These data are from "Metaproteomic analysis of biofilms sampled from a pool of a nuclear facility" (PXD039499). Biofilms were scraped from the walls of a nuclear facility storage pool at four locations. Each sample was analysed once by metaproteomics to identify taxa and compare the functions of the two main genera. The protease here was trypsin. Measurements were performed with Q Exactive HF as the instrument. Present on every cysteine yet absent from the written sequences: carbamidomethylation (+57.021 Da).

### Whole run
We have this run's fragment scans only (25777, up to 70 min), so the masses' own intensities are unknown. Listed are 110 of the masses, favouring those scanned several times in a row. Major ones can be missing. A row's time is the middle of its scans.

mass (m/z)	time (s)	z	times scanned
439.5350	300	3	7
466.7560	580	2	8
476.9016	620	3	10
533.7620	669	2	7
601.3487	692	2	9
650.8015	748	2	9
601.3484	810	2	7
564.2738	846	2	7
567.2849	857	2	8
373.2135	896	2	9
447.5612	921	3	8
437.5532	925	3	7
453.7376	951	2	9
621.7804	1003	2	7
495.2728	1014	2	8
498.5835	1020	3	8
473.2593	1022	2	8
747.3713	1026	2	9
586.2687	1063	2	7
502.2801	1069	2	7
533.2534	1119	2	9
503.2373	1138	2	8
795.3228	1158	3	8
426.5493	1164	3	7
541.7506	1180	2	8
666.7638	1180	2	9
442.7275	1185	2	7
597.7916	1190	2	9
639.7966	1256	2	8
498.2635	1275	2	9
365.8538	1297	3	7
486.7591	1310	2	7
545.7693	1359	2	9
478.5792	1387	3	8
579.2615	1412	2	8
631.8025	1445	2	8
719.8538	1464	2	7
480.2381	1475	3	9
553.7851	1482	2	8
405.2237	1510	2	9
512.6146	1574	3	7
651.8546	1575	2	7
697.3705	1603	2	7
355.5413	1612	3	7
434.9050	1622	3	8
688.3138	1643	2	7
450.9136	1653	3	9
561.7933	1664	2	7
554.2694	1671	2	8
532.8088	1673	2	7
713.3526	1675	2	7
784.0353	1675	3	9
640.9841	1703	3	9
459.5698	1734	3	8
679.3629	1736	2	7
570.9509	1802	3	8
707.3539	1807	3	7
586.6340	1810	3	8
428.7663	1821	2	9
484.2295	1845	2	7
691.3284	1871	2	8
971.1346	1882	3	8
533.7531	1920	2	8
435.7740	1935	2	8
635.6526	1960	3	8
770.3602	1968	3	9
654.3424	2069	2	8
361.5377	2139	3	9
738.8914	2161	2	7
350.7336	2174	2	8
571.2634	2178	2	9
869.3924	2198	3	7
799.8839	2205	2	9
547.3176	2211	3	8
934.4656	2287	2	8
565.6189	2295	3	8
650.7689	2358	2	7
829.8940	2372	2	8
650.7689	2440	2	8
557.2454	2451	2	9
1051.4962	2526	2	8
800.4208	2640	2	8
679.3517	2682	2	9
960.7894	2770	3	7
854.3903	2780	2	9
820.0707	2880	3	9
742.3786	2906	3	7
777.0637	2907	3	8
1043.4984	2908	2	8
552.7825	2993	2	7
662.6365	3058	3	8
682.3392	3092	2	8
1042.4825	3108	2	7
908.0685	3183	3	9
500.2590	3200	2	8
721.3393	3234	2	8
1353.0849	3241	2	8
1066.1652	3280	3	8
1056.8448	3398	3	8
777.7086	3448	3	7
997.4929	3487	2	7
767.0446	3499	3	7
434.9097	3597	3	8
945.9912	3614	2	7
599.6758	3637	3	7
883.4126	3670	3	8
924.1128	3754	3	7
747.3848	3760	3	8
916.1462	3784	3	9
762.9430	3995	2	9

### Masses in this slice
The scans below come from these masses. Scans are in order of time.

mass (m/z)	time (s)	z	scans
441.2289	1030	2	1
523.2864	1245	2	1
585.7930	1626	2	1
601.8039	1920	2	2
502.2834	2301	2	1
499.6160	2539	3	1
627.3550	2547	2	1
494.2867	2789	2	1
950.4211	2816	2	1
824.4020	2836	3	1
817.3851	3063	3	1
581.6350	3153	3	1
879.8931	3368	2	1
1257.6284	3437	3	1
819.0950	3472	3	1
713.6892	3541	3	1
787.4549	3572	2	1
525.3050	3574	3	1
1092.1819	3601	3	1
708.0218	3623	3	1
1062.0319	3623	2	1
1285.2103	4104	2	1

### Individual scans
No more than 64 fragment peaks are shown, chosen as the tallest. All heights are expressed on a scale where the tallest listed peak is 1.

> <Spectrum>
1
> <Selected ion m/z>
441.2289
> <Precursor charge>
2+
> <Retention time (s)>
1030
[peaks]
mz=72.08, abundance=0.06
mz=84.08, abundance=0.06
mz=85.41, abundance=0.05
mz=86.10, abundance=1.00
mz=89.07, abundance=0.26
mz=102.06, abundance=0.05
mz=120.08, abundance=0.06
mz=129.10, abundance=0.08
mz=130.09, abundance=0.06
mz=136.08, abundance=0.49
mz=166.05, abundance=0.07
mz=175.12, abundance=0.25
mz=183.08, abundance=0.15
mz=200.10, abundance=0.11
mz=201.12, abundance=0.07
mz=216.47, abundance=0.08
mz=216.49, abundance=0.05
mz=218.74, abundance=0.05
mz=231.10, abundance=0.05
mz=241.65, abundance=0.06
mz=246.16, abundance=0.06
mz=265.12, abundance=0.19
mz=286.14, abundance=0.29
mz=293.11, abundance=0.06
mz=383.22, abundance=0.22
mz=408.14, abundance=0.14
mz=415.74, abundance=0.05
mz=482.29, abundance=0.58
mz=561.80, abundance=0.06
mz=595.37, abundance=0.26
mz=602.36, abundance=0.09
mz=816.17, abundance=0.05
Sequence: not identified

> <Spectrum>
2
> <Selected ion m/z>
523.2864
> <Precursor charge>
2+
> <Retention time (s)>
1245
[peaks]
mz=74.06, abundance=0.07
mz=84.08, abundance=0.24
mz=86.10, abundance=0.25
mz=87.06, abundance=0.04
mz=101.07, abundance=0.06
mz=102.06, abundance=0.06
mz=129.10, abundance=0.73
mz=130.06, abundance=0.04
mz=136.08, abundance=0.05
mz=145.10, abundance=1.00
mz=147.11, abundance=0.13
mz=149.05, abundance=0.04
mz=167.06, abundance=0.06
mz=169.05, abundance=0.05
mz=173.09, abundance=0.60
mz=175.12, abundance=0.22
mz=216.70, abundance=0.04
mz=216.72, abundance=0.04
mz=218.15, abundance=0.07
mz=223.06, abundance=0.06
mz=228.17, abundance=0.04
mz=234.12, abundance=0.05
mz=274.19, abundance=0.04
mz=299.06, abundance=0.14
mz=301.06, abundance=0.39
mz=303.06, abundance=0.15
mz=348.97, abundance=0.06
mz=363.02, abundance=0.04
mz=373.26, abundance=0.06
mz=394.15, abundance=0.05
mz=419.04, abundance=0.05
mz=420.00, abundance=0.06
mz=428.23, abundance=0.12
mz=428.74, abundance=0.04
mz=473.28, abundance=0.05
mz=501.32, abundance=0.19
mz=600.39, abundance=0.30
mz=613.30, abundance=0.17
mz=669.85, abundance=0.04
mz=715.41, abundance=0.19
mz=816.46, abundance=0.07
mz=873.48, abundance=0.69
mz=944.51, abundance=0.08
Sequence: TAGTDVQVVR (0.99)
Fragment matches: y1 175.12, y2 274.19, y3 373.26, y4 501.32, y5 600.39, y6 715.41, y7 816.46, y8 873.48, y9 944.51, b2 173.09, y8-H2O^2 428.23, a1 74.06, a2 145.10, Q immonium 101.07

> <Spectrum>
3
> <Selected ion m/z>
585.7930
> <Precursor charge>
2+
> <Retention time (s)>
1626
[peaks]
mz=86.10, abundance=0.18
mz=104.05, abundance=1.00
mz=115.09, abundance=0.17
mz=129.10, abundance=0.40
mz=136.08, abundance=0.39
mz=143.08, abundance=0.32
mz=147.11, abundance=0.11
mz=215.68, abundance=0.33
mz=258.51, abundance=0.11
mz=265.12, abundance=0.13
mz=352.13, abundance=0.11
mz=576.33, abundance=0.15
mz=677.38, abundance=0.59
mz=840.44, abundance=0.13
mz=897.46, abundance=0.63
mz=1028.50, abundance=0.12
Sequence: AAMGYTGSATLK (0.99)
Fragment matches: y1 147.11, y6 576.33, y7 677.38, y8 840.44, y9 897.46, y10 1028.50, b2 143.08, y1-H2O 129.10, a2 115.09, int. YT 265.12, L/I immonium 86.10, M immonium 104.05, Y immonium 136.08

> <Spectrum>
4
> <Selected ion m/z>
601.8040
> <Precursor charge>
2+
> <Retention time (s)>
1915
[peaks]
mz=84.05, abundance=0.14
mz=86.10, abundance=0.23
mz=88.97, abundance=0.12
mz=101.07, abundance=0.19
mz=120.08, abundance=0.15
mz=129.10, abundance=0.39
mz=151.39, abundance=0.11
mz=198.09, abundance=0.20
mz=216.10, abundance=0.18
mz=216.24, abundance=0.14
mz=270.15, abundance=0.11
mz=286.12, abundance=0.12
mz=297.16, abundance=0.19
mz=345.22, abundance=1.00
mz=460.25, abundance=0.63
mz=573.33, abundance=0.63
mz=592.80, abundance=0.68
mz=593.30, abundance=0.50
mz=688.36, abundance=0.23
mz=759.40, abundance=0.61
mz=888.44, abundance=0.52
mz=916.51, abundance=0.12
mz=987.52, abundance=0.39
Sequence: unknown

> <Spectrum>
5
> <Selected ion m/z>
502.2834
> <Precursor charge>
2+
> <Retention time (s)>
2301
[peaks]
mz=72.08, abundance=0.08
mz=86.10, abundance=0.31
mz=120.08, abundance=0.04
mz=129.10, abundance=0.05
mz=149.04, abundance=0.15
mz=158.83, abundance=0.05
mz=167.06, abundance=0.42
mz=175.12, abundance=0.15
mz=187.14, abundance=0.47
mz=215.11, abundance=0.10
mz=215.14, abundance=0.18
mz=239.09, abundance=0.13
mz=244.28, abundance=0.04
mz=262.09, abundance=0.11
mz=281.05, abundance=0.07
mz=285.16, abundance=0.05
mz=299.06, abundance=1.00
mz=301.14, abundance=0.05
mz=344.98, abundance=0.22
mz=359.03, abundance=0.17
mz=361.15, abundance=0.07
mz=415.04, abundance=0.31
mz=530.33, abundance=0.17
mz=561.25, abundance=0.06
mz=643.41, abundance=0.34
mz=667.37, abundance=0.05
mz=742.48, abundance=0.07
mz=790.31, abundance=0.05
Sequence: M[+15.9949]NVILLER (0.99)
Fragment matches: y1 175.12, y4 530.33, y5 643.41, y6 742.48, b2 262.09, b3 361.15, V immonium 72.08, L/I immonium 86.10

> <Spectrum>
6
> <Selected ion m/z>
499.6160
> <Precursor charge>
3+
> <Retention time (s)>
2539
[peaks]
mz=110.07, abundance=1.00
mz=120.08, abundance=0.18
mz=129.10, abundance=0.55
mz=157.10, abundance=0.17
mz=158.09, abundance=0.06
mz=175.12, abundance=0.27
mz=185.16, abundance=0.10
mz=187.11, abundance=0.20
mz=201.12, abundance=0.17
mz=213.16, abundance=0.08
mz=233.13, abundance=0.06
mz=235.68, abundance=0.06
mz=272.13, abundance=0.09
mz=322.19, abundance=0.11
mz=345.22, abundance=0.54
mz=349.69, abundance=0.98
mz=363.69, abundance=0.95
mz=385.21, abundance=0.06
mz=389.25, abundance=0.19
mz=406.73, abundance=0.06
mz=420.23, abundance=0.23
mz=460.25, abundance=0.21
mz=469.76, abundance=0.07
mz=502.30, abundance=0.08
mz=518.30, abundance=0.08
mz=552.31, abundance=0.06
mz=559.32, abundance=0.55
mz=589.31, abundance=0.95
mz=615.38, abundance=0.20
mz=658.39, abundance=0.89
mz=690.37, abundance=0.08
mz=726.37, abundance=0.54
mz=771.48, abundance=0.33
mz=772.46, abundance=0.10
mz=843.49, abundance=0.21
Sequence: RVEFGHIVVDLGR (0.99)
Fragment matches: y1 175.12, y3 345.22, y4 460.25, y5 559.32, y6 658.39, y7 771.48, b5 589.31, b6 726.37, b6^2 363.69, b7^2 420.23, b8^2 469.76, y1-NH3 158.09, b2-NH3^2 120.08, int. IV-CO 185.16, int. IV 213.16, int. VDLG 385.21, H immonium 110.07

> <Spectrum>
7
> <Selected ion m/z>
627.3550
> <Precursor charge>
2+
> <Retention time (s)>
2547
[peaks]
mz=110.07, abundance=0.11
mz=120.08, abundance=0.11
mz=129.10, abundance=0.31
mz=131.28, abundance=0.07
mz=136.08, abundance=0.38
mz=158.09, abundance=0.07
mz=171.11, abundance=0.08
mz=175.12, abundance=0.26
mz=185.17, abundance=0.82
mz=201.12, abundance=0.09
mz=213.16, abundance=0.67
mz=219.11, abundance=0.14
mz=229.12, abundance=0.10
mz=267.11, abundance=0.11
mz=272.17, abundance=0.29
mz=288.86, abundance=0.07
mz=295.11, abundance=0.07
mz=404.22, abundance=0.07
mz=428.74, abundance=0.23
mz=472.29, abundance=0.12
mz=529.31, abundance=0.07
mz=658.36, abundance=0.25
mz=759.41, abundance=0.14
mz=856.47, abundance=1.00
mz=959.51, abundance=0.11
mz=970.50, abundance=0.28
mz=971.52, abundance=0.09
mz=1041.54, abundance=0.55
Sequence: LVANPTWTVPR (0.99)
Fragment matches: y1 175.12, y2 272.17, y4 472.29, y5 658.36, y6 759.41, y7 856.47, y7^2 428.74, y8 970.50, y9 1041.54, b2 213.16, y1-NH3 158.09, a2 185.17, int. VA 171.11, int. TV 201.12

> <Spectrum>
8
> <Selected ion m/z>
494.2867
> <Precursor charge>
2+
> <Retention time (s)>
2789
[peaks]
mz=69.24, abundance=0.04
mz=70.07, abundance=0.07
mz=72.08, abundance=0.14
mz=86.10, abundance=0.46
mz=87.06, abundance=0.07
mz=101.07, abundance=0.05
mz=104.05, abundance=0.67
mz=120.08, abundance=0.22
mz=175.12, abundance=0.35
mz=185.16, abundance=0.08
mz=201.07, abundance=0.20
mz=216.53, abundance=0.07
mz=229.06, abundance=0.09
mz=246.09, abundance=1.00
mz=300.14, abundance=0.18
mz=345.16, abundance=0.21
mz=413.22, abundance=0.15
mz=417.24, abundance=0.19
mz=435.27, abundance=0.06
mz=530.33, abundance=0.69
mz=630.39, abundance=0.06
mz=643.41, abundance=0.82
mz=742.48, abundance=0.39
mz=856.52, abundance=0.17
Compared with scan 5, this peptide measures about 15.99 Da lighter. The peaks in common include that scan's y1, y4, y5 and y6. Moved by the same mass: scan 5's b2 to 246.09, b3 to 345.16.
Sequence: MNVILLER (0.99)
Fragment matches: y1 175.12, y3 417.24, y4 530.33, y5 643.41, y6 742.48, y7 856.52, b2 246.09, b3 345.16, b2-NH3 229.06, V immonium 72.08, L/I immonium 86.10, N immonium 87.06, M immonium 104.05

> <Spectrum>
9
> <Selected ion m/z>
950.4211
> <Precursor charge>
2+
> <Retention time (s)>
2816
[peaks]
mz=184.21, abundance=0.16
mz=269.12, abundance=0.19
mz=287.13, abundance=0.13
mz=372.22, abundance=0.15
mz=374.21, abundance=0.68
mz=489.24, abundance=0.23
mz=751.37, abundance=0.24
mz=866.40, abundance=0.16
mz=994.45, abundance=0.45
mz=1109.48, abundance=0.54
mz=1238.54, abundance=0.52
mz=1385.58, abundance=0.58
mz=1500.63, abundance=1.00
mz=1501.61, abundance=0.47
Sequence: AGTGIDFEDQDYVDAGAR (0.99)
Fragment matches: y4 374.21, y5 489.24, y7 751.37, y8 866.40, y9 994.45, y10 1109.48, y11 1238.54, y12 1385.58, y13 1500.63, b4 287.13, b4-H2O 269.12

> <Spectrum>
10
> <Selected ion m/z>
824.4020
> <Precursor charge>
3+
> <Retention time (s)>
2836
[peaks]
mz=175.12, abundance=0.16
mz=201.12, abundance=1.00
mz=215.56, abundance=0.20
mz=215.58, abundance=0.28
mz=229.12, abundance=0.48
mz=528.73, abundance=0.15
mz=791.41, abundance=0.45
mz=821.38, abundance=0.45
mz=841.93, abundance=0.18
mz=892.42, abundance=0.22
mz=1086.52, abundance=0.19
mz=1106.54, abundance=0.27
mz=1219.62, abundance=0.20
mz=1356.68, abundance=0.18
Sequence: DIATCEVTPQHLTLAGEEAYPR (0.90)
Fragment matches: y1 175.12, y7 821.38, y8 892.42, y10 1106.54, y11 1219.62, y12 1356.68, y14^2 791.41, y15^2 841.93, y19^2 1086.52, b2 229.12, a2 201.12

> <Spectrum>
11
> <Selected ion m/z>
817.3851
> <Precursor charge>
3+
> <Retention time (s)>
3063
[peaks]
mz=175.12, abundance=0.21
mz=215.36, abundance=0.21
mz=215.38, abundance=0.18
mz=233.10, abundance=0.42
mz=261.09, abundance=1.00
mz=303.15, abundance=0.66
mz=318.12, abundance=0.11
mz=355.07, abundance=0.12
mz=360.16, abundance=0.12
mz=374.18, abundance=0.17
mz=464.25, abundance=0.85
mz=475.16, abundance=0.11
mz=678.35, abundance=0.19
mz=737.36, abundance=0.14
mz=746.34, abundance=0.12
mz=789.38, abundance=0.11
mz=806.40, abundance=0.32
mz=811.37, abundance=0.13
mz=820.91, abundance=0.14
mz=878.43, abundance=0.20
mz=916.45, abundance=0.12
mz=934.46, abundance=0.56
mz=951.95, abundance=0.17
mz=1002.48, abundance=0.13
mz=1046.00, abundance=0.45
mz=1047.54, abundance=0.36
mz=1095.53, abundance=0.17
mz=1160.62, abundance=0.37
Sequence: MEVSTFDNAHSFRPMAGVVAHF (0.90)
Fragment matches: y2 303.15, y3 374.18, y15^2 820.91, y16^2 878.43, y17^2 951.95, y18^2 1002.48, y19^2 1046.00, y20^2 1095.53, b2 261.09, b3 360.16, a2 233.10, p-H2O^3 811.37

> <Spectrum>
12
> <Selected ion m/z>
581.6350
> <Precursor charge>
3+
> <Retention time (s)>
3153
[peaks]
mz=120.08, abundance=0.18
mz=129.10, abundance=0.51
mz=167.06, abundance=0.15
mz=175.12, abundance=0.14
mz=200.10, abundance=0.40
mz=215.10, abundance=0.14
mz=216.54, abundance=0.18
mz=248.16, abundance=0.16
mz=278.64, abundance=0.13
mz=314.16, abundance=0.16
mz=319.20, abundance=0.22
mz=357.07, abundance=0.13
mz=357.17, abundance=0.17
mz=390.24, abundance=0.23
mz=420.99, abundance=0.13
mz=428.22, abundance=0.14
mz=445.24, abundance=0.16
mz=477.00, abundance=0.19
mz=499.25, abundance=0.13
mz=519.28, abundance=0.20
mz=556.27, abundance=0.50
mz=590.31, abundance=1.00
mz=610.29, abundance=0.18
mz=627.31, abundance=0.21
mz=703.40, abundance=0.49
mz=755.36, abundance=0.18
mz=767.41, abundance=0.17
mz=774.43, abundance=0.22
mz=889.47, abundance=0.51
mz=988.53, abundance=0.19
Sequence: QDLAQAQVDALAEAATK (0.99)
Fragment matches: y2 248.16, y3 319.20, y4 390.24, y5 519.28, y6 590.31, y7 703.40, y8 774.43, y9 889.47, y10 988.53, b3 357.17, b4 428.22, b5 556.27, b6 627.31, b7 755.36, y1-H2O 129.10, b6-NH3 610.29, int. AQ 200.10, int. VD 215.10

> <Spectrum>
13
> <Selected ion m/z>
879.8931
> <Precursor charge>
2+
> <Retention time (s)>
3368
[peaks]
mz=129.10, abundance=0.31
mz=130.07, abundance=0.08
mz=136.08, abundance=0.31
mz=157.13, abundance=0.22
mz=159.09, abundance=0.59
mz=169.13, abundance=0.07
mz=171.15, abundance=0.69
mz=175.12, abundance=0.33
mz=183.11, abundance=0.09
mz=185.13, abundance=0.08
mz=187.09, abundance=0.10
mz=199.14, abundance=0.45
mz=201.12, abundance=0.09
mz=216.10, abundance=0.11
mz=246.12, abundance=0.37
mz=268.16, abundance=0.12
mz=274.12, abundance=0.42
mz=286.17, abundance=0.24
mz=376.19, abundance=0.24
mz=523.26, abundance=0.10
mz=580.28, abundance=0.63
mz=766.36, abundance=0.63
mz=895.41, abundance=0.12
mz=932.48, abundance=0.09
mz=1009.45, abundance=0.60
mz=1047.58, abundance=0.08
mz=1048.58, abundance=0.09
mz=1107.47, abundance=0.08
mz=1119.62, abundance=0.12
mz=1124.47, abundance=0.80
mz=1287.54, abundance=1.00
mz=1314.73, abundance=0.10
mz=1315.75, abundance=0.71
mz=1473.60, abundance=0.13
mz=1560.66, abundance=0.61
Sequence: VVSWYDNEWGFSNR (0.90)
Fragment matches: y1 175.12, y3 376.19, y4 523.26, y5 580.28, y6 766.36, y7 895.41, y8 1009.45, y9 1124.47, y10 1287.54, y11 1473.60, y12 1560.66, b2 199.14, b3 286.17, b3-H2O 268.16, a2 171.15, int. SW-CO 246.12, int. SW 274.12, Y immonium 136.08, W immonium 159.09

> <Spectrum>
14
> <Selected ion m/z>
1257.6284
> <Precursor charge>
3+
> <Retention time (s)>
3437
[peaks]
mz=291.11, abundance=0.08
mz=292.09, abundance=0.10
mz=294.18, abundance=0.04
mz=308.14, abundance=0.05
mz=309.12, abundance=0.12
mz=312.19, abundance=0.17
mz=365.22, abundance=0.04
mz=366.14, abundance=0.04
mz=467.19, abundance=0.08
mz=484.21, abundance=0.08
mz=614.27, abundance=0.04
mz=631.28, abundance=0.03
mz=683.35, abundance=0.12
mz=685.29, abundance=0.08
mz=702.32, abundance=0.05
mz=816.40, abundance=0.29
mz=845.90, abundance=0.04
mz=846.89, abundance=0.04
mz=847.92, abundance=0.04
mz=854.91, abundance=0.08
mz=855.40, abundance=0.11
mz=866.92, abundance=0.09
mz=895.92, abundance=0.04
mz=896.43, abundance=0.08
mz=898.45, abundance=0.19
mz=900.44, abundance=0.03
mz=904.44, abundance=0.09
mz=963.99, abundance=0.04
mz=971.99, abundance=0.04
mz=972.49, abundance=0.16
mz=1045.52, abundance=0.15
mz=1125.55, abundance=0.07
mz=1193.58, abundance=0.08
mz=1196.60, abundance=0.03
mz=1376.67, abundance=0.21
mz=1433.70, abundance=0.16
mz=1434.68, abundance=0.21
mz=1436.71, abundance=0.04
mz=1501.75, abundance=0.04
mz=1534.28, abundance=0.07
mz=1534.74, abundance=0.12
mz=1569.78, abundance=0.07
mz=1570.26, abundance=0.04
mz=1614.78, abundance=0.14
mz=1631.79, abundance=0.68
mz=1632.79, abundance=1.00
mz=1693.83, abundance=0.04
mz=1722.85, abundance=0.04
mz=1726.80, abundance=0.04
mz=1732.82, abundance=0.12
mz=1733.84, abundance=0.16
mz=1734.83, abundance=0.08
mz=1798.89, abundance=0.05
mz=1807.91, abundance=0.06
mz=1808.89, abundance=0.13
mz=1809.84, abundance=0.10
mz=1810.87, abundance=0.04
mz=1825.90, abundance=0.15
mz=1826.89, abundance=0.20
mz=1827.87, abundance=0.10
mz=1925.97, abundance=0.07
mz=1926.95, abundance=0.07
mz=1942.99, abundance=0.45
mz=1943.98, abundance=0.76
Sequence: NPNGTFAGQ[+0.9840]SSVIHGGTTVPLTPTGPSFFSQGFNFAK isolated at M+2 (0.55); alternatively NPNGTFAGQSSVIHGGTTVPLTPTGPSFFSQGFNFAK isolated at M+3 (0.35)
The 1 Da shift has two readings: isotope or deamidation.
Fragment matches for the leading candidate: y3 365.22, y6 683.35, y8 898.45, y9 1045.52, y12 1376.67, y13 1433.70, y14 1534.74, y15 1631.79, y15^2 816.40, y16 1732.82, y16^2 866.92, y18 1942.99, y18^2 971.99, y30^2 1534.28, y31^2 1569.78, y33^2 1693.83, y36^2 1827.87, b5 484.21, b6 631.28, b7 702.32, b19 1826.89, y15-NH3 1614.78, y18-NH3 1925.97, b3-H2O 308.14, b3-NH3 309.12, b4-NH3 366.14, b5-NH3 467.19, b6-NH3 614.27, b7-NH3 685.29, b18-H2O^2 855.40, b19-H2O 1808.89, b19-NH3 1809.84, int. PLT-H2O 294.18, int. PLT 312.19, y18^2 iso1 972.49, y15 iso1 1632.79

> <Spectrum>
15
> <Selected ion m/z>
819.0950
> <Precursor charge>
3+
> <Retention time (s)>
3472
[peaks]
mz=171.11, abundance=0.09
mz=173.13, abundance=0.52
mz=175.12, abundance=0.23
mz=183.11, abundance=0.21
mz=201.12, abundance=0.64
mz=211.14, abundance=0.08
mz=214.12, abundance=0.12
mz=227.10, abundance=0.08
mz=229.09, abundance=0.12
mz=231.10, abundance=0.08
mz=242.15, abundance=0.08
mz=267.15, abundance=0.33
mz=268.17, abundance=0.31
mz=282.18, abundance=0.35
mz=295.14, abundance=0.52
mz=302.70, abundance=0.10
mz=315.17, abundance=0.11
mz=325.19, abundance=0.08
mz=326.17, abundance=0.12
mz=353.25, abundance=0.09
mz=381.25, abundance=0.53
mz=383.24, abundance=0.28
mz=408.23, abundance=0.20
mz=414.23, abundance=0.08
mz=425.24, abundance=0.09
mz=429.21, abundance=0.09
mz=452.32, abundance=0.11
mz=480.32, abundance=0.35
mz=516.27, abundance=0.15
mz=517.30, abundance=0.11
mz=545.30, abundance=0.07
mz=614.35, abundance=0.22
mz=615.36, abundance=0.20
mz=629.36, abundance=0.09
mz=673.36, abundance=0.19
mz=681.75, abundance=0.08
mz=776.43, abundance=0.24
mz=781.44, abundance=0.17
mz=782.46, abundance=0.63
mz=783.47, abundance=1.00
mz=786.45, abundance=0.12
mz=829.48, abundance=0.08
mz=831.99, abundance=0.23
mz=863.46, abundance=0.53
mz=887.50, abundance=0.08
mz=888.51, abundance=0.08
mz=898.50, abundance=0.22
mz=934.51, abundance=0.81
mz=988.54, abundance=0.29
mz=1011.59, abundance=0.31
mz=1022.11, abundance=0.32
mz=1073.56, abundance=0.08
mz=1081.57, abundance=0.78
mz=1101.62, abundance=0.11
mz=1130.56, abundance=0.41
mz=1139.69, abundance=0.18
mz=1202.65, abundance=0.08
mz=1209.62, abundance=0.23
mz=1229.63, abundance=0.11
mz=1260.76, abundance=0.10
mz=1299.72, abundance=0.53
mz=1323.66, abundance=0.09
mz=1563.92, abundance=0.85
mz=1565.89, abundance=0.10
Sequence: ETPEGTIAANATPTLTTLQDAIAR (0.90)
Fragment matches: y1 175.12, y5 545.30, y6 673.36, y7 786.45, y8 887.50, y9 988.54, y10 1101.62, y11 1202.65, y12 1299.72, b2 231.10, y8 iso1 888.51

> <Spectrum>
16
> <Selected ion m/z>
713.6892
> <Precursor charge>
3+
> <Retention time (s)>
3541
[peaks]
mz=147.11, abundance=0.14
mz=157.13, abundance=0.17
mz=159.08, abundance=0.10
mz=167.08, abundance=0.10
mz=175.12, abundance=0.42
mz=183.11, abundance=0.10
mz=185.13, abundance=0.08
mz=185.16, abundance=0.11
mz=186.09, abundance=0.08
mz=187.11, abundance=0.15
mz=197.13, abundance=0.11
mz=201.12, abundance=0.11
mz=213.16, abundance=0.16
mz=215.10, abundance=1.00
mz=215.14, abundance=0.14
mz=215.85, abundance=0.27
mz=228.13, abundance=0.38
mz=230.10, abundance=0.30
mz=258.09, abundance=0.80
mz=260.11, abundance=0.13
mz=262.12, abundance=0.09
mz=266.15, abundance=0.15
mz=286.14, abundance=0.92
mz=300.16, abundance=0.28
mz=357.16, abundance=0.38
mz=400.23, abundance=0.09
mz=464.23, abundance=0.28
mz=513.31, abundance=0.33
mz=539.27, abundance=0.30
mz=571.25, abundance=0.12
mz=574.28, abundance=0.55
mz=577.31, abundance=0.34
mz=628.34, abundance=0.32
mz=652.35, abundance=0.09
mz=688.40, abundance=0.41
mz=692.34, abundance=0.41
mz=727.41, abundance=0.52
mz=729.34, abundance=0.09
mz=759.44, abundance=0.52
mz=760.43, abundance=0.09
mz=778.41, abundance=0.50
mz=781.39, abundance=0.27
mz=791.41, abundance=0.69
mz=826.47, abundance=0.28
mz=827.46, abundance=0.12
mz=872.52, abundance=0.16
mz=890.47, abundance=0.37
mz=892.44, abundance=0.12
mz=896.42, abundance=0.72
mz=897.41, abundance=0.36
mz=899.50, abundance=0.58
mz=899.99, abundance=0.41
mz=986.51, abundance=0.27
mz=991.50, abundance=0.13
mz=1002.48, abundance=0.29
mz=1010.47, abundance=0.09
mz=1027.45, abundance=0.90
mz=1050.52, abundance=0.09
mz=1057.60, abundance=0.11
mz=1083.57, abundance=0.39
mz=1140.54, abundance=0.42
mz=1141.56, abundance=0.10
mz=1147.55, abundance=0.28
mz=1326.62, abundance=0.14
Sequence: VLMQDFTGVPCVVDLAAM[+15.9949]R isolated at M+1 (0.99)
Fragment matches: y1 175.12, y4 464.23, y5 577.31, y6 692.34, y7 791.41, y8 890.47, y9 1050.52, y10 1147.55, y10^2 574.28, b2 213.16, b8 892.44, b9 991.50, y4-CH4SO 400.23, y5-CH4SO 513.31, y6-CH4SO 628.34, y7-CH4SO 727.41, y9-CH4SO 986.51, y10-CH4SO 1083.57, a2 185.16, int. DLA 300.16, int. VPC 357.16

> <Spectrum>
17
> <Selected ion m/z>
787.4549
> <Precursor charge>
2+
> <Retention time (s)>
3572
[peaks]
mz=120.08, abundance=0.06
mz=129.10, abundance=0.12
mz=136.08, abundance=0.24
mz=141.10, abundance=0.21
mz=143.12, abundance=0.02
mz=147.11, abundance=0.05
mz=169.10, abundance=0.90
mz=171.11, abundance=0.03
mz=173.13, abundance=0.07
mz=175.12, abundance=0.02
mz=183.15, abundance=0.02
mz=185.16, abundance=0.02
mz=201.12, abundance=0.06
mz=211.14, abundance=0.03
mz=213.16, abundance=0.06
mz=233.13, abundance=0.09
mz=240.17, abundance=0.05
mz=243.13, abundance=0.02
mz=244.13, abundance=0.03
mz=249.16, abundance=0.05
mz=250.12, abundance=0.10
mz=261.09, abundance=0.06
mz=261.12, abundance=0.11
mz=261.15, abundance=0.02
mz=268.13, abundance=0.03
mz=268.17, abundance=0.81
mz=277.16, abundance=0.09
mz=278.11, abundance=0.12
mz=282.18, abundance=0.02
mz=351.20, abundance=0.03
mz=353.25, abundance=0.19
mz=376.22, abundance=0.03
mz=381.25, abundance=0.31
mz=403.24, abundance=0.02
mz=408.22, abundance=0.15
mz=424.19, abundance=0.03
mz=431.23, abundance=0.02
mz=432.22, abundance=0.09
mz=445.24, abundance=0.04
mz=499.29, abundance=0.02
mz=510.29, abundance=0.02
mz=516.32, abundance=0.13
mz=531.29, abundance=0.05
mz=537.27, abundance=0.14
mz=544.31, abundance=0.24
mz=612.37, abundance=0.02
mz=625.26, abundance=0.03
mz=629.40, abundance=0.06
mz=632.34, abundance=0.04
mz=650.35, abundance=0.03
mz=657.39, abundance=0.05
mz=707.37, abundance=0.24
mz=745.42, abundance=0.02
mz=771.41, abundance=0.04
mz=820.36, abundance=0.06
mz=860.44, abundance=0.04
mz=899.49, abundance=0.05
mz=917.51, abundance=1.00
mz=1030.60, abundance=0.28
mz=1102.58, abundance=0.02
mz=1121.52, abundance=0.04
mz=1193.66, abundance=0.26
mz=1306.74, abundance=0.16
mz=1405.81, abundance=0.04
Sequence: PAVLYLPIGIEGGFK (0.99)
Fragment matches: y1 147.11, y3 351.20, y4 408.22, y5 537.27, y6 650.35, y7 707.37, y9 917.51, y10 1030.60, y11 1193.66, y12 1306.74, y13 1405.81, b2 169.10, b3 268.17, b4 381.25, b5 544.31, b6 657.39, y1-H2O 129.10, y2-NH3 277.16, y6-H2O 632.34, y9-H2O 899.49, a2 141.10, a3 240.17, a4 353.25, a5 516.32, a6 629.40, int. AV-CO 143.12, int. AV 171.11, int. LP-CO 183.15, int. VL-CO 185.16, int. LP 211.14, int. VL 213.16, int. IE 243.13, int. VLY 376.22, int. PIGIE 510.29, F immonium 120.08, Y immonium 136.08

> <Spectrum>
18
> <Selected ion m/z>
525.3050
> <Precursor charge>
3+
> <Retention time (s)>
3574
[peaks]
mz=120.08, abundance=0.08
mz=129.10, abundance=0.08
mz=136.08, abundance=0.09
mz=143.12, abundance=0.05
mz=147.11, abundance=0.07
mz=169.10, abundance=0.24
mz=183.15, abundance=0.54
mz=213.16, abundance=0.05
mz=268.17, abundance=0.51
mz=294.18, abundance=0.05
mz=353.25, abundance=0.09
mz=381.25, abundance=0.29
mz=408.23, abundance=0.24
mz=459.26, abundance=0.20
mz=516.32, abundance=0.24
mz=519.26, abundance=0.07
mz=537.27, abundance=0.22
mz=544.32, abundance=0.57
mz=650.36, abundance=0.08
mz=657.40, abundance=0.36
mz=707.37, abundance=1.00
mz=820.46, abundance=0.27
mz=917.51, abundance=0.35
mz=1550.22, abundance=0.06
The same neutral mass as scan 17, at another charge and at about the same time. Recurring here: that scan's b5, b6, y1, y4, y5, y6, y7 and y9.
Sequence: PAVLYLPIGIEGGFK (0.99)
Fragment matches: y1 147.11, y2 294.18, y4 408.23, y5 537.27, y6 650.36, y7 707.37, y8 820.46, y9 917.51, y9^2 459.26, b2 169.10, b3 268.17, b4 381.25, b5 544.32, b6 657.40, y1-H2O 129.10, y5-H2O 519.26, a4 353.25, a5 516.32, int. VL 213.16, F immonium 120.08, Y immonium 136.08

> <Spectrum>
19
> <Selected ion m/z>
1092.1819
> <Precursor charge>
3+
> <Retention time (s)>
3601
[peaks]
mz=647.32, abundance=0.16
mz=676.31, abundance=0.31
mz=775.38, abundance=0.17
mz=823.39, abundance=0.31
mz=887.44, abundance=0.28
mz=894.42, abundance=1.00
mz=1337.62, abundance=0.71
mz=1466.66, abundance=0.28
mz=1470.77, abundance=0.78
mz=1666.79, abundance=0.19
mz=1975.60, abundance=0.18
Sequence: LSNLCWIYDSNQISIEGGTDIAFDEDVAK isolated at M+1 (0.85)
Fragment matches: y6 676.31, y7 823.39, y8 894.42, y13 1337.62, y14 1466.66, y16 1666.79, b7 887.44

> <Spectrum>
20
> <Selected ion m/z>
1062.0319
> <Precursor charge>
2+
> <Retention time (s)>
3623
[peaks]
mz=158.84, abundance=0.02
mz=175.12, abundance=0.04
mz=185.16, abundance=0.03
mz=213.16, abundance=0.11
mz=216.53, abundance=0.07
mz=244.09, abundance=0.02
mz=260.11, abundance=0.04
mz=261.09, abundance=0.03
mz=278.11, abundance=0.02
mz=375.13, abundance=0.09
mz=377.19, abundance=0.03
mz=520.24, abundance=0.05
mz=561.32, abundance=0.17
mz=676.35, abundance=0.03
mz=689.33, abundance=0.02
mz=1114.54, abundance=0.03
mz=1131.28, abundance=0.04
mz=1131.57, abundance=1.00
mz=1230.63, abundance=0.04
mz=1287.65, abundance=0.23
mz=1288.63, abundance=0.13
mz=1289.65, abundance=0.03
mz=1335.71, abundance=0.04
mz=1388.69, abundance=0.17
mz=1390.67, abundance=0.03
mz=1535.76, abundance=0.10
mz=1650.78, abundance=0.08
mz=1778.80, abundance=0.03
Sequence: VLMQDFTGVPCVVDLAAMR isolated at M+1 (0.99)
Fragment matches: y1 175.12, y3 377.19, y5 561.32, y6 676.35, y10 1131.57, y11 1230.63, y12 1287.65, y13 1388.69, y14 1535.76, y15 1650.78, b2 213.16, y10-NH3 1114.54, a2 185.16, int. QD 244.09, int. MQ 260.11, int. MQD 375.13

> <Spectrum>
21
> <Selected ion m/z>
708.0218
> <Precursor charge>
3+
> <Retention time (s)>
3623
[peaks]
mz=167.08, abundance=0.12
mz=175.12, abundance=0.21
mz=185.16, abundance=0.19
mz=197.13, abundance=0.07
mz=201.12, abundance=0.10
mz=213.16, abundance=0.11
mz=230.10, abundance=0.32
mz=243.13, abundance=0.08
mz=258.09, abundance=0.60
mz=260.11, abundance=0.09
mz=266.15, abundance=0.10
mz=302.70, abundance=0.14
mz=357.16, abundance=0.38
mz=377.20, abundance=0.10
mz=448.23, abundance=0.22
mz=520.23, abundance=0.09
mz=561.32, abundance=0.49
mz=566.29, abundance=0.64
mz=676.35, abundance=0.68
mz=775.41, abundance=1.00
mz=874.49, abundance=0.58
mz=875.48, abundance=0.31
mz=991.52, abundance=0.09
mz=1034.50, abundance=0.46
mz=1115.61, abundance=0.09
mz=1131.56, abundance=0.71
Sequence: VLMQDFTGVPCVVDLAAMR (0.99)
Fragment matches: y1 175.12, y3 377.20, y4 448.23, y5 561.32, y6 676.35, y7 775.41, y8 874.49, y9 1034.50, y10 1131.56, y10^2 566.29, b2 213.16, a2 185.16, int. VP 197.13, int. PC-CO 230.10, int. PC 258.09, int. MQ 260.11, int. VPC 357.16

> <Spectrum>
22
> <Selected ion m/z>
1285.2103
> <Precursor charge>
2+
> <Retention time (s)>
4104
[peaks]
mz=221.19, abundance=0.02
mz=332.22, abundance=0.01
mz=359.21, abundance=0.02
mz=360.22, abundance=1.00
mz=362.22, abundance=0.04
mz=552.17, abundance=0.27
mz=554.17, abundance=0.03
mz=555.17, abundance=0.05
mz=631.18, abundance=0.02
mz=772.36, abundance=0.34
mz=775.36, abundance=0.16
Sequence: unknown

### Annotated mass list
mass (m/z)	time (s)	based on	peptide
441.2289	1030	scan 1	unassigned
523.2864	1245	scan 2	TAGTDVQVVR
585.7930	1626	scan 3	AAMGYTGSATLK
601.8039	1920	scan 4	unassigned
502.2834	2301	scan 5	M[+15.9949]NVILLER
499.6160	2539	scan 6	RVEFGHIVVDLGR
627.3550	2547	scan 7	LVANPTWTVPR
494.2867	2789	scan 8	MNVILLER
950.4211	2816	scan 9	AGTGIDFEDQDYVDAGAR
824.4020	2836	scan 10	DIATCEVTPQHLTLAGEEAYPR
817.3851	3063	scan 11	MEVSTFDNAHSFRPMAGVVAHF
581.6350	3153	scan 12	QDLAQAQVDALAEAATK
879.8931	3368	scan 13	VVSWYDNEWGFSNR
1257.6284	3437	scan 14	NPNGTFAGQ[+0.9840]SSVIHGGTTVPLTPTGPSFFSQGFNFAK isolated at M+2 (uncertain)
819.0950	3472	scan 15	ETPEGTIAANATPTLTTLQDAIAR
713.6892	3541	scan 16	VLMQDFTGVPCVVDLAAM[+15.9949]R isolated at M+1
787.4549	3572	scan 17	PAVLYLPIGIEGGFK
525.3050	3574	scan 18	PAVLYLPIGIEGGFK
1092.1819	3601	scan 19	LSNLCWIYDSNQISIEGGTDIAFDEDVAK isolated at M+1
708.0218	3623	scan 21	VLMQDFTGVPCVVDLAAMR
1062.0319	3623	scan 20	VLMQDFTGVPCVVDLAAMR isolated at M+1
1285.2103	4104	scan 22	unassigned